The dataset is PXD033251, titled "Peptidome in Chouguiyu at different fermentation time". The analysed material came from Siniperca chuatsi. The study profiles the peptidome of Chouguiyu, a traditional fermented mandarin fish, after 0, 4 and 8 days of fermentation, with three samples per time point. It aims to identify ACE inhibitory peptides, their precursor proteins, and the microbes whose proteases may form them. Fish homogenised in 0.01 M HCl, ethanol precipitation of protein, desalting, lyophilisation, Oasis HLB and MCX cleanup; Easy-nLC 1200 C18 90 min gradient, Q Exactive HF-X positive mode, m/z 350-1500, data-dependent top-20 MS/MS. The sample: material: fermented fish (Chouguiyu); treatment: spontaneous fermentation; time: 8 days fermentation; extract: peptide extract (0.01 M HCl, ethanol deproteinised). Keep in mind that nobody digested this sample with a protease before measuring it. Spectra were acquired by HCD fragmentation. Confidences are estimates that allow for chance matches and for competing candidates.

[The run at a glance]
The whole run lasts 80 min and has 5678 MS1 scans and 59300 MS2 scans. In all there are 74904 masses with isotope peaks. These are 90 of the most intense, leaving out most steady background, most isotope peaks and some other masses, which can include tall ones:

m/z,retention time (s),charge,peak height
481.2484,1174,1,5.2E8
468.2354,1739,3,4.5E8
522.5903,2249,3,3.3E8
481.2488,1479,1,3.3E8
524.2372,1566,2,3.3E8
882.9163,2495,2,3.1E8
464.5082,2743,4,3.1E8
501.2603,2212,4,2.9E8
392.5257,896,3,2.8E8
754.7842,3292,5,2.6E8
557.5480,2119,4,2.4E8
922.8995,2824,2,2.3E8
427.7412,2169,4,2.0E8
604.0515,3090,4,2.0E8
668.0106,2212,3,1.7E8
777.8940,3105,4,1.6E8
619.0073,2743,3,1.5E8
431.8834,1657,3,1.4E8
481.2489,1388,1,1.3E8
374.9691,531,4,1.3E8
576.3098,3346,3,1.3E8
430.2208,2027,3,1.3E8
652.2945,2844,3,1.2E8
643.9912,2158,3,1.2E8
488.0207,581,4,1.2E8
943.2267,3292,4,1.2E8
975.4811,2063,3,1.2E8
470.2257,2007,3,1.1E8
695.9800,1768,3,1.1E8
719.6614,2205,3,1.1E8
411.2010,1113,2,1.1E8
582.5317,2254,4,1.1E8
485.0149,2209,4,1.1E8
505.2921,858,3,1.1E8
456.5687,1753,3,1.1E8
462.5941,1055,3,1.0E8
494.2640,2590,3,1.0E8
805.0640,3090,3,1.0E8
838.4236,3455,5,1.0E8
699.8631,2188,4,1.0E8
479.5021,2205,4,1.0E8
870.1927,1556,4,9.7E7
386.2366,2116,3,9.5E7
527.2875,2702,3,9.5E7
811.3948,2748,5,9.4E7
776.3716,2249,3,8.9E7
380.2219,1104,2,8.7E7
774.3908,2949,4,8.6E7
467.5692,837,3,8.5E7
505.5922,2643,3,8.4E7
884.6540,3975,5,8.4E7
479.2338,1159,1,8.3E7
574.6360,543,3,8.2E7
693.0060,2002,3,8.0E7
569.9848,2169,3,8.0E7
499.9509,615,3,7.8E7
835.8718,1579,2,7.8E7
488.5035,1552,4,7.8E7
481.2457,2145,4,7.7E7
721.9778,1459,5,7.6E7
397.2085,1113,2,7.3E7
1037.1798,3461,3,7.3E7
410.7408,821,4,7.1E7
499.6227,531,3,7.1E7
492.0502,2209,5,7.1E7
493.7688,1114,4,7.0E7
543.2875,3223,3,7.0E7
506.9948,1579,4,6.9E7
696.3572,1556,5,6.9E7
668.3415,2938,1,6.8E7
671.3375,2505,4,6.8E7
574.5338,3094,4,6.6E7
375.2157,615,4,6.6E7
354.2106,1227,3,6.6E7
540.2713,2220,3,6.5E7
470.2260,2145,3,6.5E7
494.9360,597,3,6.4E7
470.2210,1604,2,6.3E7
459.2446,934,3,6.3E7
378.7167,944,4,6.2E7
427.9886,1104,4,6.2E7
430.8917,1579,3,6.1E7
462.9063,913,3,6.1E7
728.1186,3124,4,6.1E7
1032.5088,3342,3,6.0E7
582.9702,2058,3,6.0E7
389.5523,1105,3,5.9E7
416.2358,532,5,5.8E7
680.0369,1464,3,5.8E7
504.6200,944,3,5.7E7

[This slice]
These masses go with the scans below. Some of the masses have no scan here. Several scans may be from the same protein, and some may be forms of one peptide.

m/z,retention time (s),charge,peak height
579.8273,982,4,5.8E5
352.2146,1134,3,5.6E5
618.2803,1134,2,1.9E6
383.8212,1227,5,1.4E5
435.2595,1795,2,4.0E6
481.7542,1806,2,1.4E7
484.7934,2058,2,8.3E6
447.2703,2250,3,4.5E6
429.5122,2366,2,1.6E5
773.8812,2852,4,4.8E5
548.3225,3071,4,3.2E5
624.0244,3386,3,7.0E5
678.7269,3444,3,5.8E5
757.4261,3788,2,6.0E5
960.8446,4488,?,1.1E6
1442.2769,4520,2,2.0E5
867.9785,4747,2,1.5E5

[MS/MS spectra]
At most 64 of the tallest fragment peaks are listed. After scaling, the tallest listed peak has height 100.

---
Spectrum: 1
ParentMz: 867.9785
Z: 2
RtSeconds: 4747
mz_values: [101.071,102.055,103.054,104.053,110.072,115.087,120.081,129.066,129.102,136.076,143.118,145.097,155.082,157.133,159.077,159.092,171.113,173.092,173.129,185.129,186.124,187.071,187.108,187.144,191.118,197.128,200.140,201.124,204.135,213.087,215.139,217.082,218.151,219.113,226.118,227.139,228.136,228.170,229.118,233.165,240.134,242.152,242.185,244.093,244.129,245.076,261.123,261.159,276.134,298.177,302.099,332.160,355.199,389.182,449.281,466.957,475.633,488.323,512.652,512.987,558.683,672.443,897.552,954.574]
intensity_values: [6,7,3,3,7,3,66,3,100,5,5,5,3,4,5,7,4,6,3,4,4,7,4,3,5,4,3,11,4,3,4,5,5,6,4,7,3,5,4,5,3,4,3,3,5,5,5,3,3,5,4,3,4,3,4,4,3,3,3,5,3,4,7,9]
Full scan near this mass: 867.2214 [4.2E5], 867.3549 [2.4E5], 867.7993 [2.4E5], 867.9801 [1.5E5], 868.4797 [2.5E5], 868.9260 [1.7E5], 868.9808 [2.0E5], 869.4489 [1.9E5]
Proposed sequence: none found

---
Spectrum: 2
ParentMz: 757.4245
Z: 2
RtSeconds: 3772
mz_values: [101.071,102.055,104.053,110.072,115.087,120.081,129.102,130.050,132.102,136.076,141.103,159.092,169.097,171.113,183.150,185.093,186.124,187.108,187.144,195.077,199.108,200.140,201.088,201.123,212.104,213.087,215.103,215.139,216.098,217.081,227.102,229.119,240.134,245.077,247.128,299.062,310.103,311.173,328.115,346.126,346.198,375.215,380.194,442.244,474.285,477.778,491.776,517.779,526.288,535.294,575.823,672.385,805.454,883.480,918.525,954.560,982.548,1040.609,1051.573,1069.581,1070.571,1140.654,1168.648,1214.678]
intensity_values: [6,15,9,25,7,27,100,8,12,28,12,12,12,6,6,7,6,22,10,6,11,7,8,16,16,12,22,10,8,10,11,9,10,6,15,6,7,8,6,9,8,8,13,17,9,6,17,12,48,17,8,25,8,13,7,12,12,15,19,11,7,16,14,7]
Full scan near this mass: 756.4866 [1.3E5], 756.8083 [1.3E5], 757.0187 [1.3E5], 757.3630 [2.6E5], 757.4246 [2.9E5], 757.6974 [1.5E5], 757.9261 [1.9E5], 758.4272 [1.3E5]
Proposed sequence: AFRVPTPNVSVVDL - 99%
Labelled peaks: b10-H2O++ = 526.29 | F immonium = 120.08 | b6 = 672.39 | b10-H2O = 1051.57 | b10++ = 535.29 | b8++ = 442.24 | b9++ = 491.78 | a11 = 1140.65 | y2 = 247.13 | b11 = 1168.65 | b8 = 883.48 | b9 = 982.55 | y1 = 132.10 | a9 = 954.56 | b10 = 1069.58 | y2-H2O = 229.12 | b4 = 474.29 | b11-H2O++ = 575.82 | y3 = 346.20 | b3 = 375.22 | int. PNV = 311.17

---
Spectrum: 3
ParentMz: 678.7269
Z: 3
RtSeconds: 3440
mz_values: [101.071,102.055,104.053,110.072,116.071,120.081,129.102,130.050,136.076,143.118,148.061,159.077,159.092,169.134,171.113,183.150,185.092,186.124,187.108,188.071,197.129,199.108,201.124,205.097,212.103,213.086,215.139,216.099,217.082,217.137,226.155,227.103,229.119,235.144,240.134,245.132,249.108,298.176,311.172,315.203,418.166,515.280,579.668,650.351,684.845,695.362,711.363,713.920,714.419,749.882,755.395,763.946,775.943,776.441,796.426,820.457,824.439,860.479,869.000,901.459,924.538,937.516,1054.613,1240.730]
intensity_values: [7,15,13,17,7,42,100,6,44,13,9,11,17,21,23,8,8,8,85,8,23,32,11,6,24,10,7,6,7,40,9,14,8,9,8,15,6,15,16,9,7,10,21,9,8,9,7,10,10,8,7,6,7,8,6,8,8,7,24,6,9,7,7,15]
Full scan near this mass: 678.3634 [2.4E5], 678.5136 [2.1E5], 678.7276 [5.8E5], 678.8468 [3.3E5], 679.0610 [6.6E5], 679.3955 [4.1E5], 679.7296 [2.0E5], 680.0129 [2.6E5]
Proposed sequence: VPTPNVSVVDLTVRLEKPA - 90%
Labelled peaks: y2 = 187.11 | y16++ = 869.00 | b2 = 197.13 | a2 = 169.13 | y16+++ = 579.67 | int. PNV = 311.17 | E immonium = 102.06 | y11 = 1240.73 | b3 = 298.18 | y13++ M+1 = 714.42 | y13++ = 713.92 | b17++ = 924.54 | y3 = 315.20 | b8-H2O = 776.44 | b16++ = 860.48

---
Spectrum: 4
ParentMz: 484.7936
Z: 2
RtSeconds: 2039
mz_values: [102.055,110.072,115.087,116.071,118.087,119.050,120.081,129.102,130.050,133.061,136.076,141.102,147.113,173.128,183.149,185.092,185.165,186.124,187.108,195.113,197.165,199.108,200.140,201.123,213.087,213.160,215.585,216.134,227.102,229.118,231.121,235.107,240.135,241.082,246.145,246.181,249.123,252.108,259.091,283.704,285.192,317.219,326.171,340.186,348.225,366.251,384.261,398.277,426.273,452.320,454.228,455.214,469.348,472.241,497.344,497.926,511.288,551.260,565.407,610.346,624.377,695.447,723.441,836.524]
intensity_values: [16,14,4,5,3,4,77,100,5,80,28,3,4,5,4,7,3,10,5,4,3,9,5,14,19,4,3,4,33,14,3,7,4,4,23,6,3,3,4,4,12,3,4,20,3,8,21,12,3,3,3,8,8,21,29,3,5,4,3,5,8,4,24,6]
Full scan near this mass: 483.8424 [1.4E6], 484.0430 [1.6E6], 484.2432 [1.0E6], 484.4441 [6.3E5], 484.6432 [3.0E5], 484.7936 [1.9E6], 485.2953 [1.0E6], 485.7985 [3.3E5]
Proposed sequence: VGKVIPELN - 99%
Labelled peaks: a2 = 129.10 | y1 = 133.06 | int. PE = 227.10 | b5 = 497.34 | b7 = 723.44 | y2 = 246.15 | b4 = 384.26 | y4 = 472.24 | int. IPE = 340.19 | E immonium = 102.06 | y2-NH3 = 229.12 | b3 = 285.19 | int. GKVI = 398.28 | int. GK = 186.12 | int. PE-CO = 199.11 | a5 = 469.35 | y4-NH3 = 455.21 | b4-H2O = 366.25 | b8 = 836.52 | int. VI = 213.16 | a7 = 695.45 | int. VI-CO = 185.17 | y4-H2O = 454.23

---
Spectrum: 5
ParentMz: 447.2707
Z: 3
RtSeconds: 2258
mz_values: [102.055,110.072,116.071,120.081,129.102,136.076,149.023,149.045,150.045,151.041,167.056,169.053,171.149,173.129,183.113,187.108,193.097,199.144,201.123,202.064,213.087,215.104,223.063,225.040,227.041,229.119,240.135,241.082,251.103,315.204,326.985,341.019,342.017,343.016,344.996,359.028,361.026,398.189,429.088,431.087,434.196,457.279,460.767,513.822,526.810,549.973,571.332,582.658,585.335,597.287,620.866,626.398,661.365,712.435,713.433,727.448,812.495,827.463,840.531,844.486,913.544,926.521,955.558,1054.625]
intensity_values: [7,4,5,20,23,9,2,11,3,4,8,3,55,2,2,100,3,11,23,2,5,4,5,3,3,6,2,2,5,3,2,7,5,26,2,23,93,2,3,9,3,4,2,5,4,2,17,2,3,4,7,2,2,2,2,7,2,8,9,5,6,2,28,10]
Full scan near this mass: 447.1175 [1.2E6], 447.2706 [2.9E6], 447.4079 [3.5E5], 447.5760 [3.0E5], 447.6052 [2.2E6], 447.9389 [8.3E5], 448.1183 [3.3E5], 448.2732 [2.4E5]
Proposed sequence: VVDLTVRLEKPA - 99%
Labelled peaks: y2 = 187.11 | a2 = 171.15 | y10++ = 571.33 | b2 = 199.14 | E immonium = 102.06 | y11++ = 620.87 | y8 = 913.54 | y9++ = 513.82 | y8++ = 457.28 | y3 = 315.20 | y7 = 812.50 | y6 = 713.43

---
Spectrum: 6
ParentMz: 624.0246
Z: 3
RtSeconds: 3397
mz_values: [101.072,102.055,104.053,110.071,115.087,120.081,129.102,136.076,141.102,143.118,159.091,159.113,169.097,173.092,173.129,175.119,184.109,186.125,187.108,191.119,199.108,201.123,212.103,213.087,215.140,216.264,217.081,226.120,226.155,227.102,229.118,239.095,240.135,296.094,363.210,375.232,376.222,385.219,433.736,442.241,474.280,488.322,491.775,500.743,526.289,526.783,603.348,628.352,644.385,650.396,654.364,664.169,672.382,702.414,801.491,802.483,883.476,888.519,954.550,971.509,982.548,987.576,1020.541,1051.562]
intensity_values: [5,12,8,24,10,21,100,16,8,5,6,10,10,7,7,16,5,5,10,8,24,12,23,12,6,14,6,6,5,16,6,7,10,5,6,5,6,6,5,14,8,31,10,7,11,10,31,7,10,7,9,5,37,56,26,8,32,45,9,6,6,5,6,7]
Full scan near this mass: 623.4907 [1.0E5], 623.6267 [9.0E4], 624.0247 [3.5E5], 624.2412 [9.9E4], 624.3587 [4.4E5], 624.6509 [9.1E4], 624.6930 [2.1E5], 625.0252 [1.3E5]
Against scan 2, the neutral mass is about 356.22 Da heavier. Shared peaks include that scan's b4, b6, b8, b8++, b9 and b9++. Moved by the same mass: that scan's y1 to 488.32 (y4 here), y2 to 603.35 (y5 here), y3 to 702.41 (y6 here).
Proposed sequence: AFRVPTPNVSVVDLTVR - 99%
Labelled peaks: y6 = 702.41 | y8 = 888.52 | b6 = 672.38 | b8 = 883.48 | y4 = 488.32 | y5 = 603.35 | y7 = 801.49 | int. PT = 199.11 | int. PN = 212.10 | F immonium = 120.08 | y1 = 175.12 | b8++ = 442.24 | int. TV = 201.12 | b10-H2O++ = 526.29 | int. VS-CO = 159.11 | int. VS-H2O = 169.10 | int. VS = 187.11 | b10-NH3++ = 526.78 | a6 = 644.39 | b9++ = 491.78 | a9 = 954.55 | b6-H2O = 654.36 | b4 = 474.28 | a2 = 191.12 | int. TV-CO = 173.13 | b10-H2O = 1051.56 | b9 = 982.55 | int. LT = 215.14 | int. DL = 229.12 | b7++ = 385.22 | b7-H2O++ = 376.22 | y9 = 987.58 | y3 = 375.23 | b8-NH3++ = 433.74 | int. PN-CO = 184.11

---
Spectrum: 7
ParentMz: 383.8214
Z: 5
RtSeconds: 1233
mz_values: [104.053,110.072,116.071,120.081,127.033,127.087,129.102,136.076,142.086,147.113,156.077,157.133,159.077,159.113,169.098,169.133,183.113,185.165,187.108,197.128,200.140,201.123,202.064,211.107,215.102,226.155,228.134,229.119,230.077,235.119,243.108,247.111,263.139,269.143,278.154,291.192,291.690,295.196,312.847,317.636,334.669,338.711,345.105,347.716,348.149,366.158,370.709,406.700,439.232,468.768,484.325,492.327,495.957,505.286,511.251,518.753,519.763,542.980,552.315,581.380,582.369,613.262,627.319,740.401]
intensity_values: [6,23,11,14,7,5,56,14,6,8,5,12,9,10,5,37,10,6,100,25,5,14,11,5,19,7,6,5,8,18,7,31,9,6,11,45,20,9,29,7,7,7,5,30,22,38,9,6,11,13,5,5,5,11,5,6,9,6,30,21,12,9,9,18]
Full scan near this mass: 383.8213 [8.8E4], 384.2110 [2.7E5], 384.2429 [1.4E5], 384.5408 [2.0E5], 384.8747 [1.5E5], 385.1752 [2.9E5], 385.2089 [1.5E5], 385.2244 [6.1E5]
Proposed sequence: no reliable match

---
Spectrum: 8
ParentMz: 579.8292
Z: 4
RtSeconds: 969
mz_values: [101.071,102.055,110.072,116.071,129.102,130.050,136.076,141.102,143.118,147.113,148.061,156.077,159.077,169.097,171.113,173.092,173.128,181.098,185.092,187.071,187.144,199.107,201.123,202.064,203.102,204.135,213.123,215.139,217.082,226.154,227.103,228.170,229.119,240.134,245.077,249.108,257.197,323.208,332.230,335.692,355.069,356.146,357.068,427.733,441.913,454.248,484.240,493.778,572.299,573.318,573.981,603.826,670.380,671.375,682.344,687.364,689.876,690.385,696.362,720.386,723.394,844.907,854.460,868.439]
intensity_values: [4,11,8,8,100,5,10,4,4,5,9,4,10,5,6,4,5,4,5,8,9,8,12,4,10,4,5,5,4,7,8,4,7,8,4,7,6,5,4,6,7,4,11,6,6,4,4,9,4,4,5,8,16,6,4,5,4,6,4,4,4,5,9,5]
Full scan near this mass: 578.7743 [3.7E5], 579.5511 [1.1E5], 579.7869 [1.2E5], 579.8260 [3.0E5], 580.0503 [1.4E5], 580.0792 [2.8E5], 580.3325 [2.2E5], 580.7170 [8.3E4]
Proposed sequence: unassigned

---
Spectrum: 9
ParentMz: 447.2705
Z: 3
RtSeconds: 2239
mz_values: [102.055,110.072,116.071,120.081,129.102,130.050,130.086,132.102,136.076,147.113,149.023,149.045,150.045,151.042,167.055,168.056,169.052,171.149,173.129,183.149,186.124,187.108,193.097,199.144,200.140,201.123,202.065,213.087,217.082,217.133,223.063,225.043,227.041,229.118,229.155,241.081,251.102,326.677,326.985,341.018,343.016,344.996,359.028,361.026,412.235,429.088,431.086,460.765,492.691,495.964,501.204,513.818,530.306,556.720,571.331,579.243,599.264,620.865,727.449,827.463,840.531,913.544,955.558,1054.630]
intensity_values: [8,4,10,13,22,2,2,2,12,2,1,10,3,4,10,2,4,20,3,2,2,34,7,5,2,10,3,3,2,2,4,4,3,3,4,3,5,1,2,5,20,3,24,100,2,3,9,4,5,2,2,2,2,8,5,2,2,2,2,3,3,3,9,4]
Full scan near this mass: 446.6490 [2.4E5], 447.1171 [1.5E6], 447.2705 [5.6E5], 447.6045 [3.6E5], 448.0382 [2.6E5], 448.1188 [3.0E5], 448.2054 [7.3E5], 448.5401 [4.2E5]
Same precursor as scan 5 and at about the same time. The peaks in common include scan 5's b2, y2, y8, y9++, y10++ and y11++.
Proposed sequence: VVDLTVRLEKPA - 90%
Labelled peaks: y2 = 187.11 | a2 = 171.15 | E immonium = 102.06 | b2 = 199.14 | y10++ = 571.33 | y8 = 913.54 | y9++ = 513.82 | y11++ = 620.87

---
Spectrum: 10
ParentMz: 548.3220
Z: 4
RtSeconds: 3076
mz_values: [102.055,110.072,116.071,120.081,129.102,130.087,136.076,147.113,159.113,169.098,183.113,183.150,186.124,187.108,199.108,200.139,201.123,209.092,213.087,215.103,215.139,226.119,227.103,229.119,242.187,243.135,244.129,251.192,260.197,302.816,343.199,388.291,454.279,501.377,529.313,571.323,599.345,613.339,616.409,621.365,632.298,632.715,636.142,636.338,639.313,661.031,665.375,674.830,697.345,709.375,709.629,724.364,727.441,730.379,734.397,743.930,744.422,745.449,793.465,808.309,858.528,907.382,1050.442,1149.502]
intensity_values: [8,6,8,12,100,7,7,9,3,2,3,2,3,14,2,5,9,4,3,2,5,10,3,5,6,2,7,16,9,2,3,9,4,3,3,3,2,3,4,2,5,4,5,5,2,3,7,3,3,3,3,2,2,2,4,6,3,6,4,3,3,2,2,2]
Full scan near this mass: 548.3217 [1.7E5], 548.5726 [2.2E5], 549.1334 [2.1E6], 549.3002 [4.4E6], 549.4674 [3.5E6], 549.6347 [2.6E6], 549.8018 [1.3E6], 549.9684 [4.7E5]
Proposed sequence: RVPTPNVSVVDLTVRLEKPA - 90%
Labelled peaks: y2 = 187.11 | b2-NH3++ = 120.08 | E immonium = 102.06 | b6 = 665.38 | b4 = 454.28 | y17+++ = 613.34 | y10++ = 571.32 | y2-H2O = 169.10

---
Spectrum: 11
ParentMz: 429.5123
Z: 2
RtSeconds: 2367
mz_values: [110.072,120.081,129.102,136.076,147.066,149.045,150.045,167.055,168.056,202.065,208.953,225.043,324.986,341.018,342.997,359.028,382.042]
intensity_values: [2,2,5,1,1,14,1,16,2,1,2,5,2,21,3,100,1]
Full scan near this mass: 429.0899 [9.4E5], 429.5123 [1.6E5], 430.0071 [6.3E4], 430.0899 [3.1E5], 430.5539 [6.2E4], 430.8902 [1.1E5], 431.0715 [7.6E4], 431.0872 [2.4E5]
Proposed sequence: unassigned

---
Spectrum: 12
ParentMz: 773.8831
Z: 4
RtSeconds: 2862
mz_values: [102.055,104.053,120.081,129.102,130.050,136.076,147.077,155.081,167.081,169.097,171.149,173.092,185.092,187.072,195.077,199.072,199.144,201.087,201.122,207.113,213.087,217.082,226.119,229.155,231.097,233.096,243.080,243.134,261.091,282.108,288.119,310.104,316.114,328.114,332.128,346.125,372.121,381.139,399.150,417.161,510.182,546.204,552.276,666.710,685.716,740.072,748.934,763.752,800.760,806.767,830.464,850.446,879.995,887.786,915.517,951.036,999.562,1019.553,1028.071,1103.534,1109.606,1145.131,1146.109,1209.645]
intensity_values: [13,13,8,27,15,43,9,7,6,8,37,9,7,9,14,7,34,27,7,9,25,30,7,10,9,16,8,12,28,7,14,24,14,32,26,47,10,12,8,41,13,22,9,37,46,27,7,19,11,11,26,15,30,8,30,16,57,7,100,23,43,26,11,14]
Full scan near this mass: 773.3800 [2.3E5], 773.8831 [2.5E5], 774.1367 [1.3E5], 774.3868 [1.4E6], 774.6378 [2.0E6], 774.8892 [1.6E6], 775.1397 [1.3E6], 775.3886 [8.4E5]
Proposed sequence: no reliable match

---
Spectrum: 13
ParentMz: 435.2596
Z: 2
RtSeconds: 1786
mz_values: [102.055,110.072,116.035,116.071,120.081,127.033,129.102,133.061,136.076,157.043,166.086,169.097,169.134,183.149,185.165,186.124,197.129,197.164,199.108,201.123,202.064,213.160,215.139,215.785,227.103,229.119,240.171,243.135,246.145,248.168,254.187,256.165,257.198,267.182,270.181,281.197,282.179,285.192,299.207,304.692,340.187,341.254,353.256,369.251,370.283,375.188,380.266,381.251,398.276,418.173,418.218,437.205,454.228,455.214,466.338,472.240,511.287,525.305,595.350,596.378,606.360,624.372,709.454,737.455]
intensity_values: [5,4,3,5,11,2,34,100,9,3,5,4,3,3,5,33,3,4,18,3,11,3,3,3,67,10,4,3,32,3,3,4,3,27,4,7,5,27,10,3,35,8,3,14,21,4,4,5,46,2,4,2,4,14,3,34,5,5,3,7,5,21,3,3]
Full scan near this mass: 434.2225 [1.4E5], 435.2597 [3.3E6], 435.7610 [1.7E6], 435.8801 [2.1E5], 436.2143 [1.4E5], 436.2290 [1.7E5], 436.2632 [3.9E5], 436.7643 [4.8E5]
Against scan 4, the neutral mass is about 99.07 Da lighter. Shared peaks include that scan's y1, y2 and y4. Moved by the same mass: scan 4's b3 to 186.12 (b2 here), b4 to 285.19 (b3 here), b5 to 398.28 (b4 here), b7 to 624.37 (b6 here), b8 to 737.46 (b7 here).
Proposed sequence: GKVIPELN - 99%
Labelled peaks: y1 = 133.06 | int. PE = 227.10 | b4 = 398.28 | int. IPE = 340.19 | y4 = 472.24 | b2 = 186.12 | y2 = 246.15 | b3-H2O = 267.18 | b3 = 285.19 | b6 = 624.37 | a4 = 370.28 | int. PE-CO = 199.11 | y4-NH3 = 455.21 | y2-NH3 = 229.12 | int. KVI = 341.25 | a6 = 596.38 | int. VI-CO = 185.17 | b4-NH3 = 381.25 | E immonium = 102.06 | b6-H2O = 606.36 | y4-H2O = 454.23 | b4-H2O = 380.27 | b2-NH3 = 169.10 | y3 = 375.19 | b7 = 737.46 | b5++ = 248.17 | int. EL = 243.14 | int. EL-CO = 215.14 | a3 = 257.20 | y1-NH3 = 116.04 | int. VI = 213.16

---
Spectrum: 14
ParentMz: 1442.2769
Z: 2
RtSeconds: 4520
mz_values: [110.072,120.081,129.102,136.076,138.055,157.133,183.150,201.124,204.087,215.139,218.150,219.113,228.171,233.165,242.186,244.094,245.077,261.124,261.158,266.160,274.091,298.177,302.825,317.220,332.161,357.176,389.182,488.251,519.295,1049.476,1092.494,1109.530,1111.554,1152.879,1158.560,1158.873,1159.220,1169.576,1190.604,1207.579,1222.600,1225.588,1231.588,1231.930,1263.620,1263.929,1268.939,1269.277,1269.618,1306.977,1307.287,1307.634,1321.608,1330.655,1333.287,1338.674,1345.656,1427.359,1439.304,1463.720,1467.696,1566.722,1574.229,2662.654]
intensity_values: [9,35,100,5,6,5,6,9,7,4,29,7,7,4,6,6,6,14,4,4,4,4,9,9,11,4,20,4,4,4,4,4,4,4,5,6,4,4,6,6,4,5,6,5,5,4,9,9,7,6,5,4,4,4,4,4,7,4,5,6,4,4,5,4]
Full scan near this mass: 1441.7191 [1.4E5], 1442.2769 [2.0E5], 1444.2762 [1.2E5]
Proposed sequence: not identified

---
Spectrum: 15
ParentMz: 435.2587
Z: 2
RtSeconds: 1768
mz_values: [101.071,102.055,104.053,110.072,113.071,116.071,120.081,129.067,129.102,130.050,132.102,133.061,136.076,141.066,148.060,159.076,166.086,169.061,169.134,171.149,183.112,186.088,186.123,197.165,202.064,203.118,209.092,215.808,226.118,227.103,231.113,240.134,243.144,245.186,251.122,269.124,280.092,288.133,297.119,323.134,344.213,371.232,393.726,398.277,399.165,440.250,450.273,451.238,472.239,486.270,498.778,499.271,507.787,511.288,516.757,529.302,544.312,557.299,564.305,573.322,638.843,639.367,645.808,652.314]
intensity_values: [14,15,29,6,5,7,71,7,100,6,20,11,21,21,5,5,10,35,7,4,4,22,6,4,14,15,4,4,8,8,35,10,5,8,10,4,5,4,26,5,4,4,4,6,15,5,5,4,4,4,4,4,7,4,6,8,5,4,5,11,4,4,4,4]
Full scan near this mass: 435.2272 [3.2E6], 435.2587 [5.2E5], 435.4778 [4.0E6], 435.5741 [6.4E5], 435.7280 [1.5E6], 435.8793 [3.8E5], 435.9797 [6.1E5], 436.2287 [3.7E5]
Same precursor as scan 13 and at about the same time. Recurring here: scan 13's b2, b4, y1 and y4.
Proposed sequence: GKVIPELN - 70%
Labelled peaks: E immonium = 102.06 | y1 = 133.06 | b2 = 186.12 | b4 = 398.28 | y4 = 472.24

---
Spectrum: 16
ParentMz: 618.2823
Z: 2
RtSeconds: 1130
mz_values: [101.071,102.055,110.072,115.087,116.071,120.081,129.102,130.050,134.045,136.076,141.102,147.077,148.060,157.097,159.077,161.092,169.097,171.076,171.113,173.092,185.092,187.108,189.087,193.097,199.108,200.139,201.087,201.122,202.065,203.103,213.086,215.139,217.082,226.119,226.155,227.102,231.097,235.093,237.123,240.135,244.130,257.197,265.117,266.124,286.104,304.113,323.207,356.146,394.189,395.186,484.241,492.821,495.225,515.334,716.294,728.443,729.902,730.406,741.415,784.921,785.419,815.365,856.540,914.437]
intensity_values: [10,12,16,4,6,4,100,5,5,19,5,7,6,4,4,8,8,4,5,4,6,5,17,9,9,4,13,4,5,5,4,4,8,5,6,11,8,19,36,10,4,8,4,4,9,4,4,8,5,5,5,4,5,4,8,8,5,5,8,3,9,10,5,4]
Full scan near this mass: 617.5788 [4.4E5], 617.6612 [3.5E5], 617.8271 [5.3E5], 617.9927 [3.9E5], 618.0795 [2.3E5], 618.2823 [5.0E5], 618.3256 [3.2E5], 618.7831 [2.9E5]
Proposed sequence: GYTEHQVVSTD - 98%
Labelled peaks: Y immonium = 136.08 | y2 = 235.09 | H immonium = 110.07 | E immonium = 102.06 | b7 = 815.37 | Q immonium = 101.07 | a2 = 193.10 | y2-H2O = 217.08 | b6 = 716.29 | y1 = 134.05 | y3-H2O = 304.11 | b8 = 914.44

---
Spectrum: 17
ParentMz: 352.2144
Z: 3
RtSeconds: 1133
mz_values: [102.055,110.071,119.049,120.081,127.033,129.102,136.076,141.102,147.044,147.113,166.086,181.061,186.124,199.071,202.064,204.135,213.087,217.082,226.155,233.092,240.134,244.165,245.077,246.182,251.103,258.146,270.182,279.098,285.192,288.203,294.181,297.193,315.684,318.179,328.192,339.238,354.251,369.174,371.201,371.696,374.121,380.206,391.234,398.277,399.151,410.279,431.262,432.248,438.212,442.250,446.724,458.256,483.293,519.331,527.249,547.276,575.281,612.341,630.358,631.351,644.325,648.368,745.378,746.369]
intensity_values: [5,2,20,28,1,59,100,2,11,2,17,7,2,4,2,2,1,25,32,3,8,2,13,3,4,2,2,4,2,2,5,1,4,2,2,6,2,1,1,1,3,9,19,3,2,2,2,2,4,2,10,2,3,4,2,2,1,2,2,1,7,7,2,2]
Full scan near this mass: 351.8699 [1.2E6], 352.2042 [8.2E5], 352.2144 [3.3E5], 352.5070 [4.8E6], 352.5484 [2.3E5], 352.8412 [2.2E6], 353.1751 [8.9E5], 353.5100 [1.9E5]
Relative to scan 13, the neutral mass is about 185.12 Da heavier. Shared peaks include scan 13's b2, b3 and b4. Moved by the same mass: scan 13's y1 to 318.18 (y3 here), y2 to 431.26 (y4 here).
Proposed sequence: GKVIPELNGK - 90%
Labelled peaks: y1-H2O = 129.10 | E immonium = 102.06 | b4 = 398.28 | b2 = 186.12 | y2 = 204.14 | y3 = 318.18 | y4 = 431.26 | b3 = 285.19 | y1 = 147.11

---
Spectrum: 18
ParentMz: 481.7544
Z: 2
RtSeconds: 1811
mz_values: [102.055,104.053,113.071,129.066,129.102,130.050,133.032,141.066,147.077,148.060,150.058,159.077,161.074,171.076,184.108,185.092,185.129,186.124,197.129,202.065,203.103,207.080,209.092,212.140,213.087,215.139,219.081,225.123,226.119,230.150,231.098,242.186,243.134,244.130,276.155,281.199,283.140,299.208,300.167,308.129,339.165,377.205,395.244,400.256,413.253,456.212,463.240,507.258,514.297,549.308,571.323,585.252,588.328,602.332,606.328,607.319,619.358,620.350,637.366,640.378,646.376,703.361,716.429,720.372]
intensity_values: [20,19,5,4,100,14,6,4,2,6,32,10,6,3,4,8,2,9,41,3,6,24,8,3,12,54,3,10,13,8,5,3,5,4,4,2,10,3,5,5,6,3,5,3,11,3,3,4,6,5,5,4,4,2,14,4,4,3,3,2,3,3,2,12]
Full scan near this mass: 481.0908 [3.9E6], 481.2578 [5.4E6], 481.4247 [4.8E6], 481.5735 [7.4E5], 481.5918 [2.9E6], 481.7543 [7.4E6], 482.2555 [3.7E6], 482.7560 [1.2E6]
Proposed sequence: ELNGKLTGM - 99%
Labelled peaks: a2 = 215.14 | y1 = 150.06 | y2 = 207.08 | a1 = 102.06 | M immonium = 104.05 | y6 = 606.33 | y7 = 720.37 | int. LNGK = 413.25 | b2-H2O = 225.12 | b3-H2O = 339.17 | int. NGK = 300.17 | b2 = 243.13 | y3 = 308.13 | y5 = 549.31 | b6-H2O = 637.37 | int. GKLT = 400.26 | int. GKL = 299.21

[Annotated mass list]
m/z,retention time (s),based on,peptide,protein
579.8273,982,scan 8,unknown,-
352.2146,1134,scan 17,GKVIPELNGK,Glyceraldehyde-3-phosphate dehydrogenase (D7RF66)
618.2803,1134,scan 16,GYTEHQVVSTD,Glyceraldehyde-3-phosphate dehydrogenase (D7RF66)
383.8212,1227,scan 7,unknown,-
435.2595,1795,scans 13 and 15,GKVIPELN,Glyceraldehyde-3-phosphate dehydrogenase (D7RF66)
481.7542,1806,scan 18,ELNGKLTGM,Glyceraldehyde-3-phosphate dehydrogenase (D7RF66)
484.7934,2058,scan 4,VGKVIPELN,Glyceraldehyde-3-phosphate dehydrogenase (D7RF66)
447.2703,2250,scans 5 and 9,VVDLTVRLEKPA,Glyceraldehyde-3-phosphate dehydrogenase (D7RF66)
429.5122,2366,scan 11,unknown,-
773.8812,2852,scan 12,unknown,-
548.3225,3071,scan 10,RVPTPNVSVVDLTVRLEKPA,Glyceraldehyde-3-phosphate dehydrogenase (D7RF66)
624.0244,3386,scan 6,AFRVPTPNVSVVDLTVR,Glyceraldehyde-3-phosphate dehydrogenase (D7RF66)
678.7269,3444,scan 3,VPTPNVSVVDLTVRLEKPA,Glyceraldehyde-3-phosphate dehydrogenase (D7RF66)
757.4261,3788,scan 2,AFRVPTPNVSVVDL,Glyceraldehyde-3-phosphate dehydrogenase (D7RF66)
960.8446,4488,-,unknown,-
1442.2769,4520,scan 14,unknown,-
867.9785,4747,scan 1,unknown,-

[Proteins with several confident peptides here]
- Scans 2, 3, 4, 5, 6, 9, 10, 13, 16, 17 and 18: 10 peptides of Glyceraldehyde-3-phosphate dehydrogenase (D7RF66, Siniperca chuatsi). These scans cover residues 215-251 and 273-283 of its 333 residues. Scan 15 may belong here too.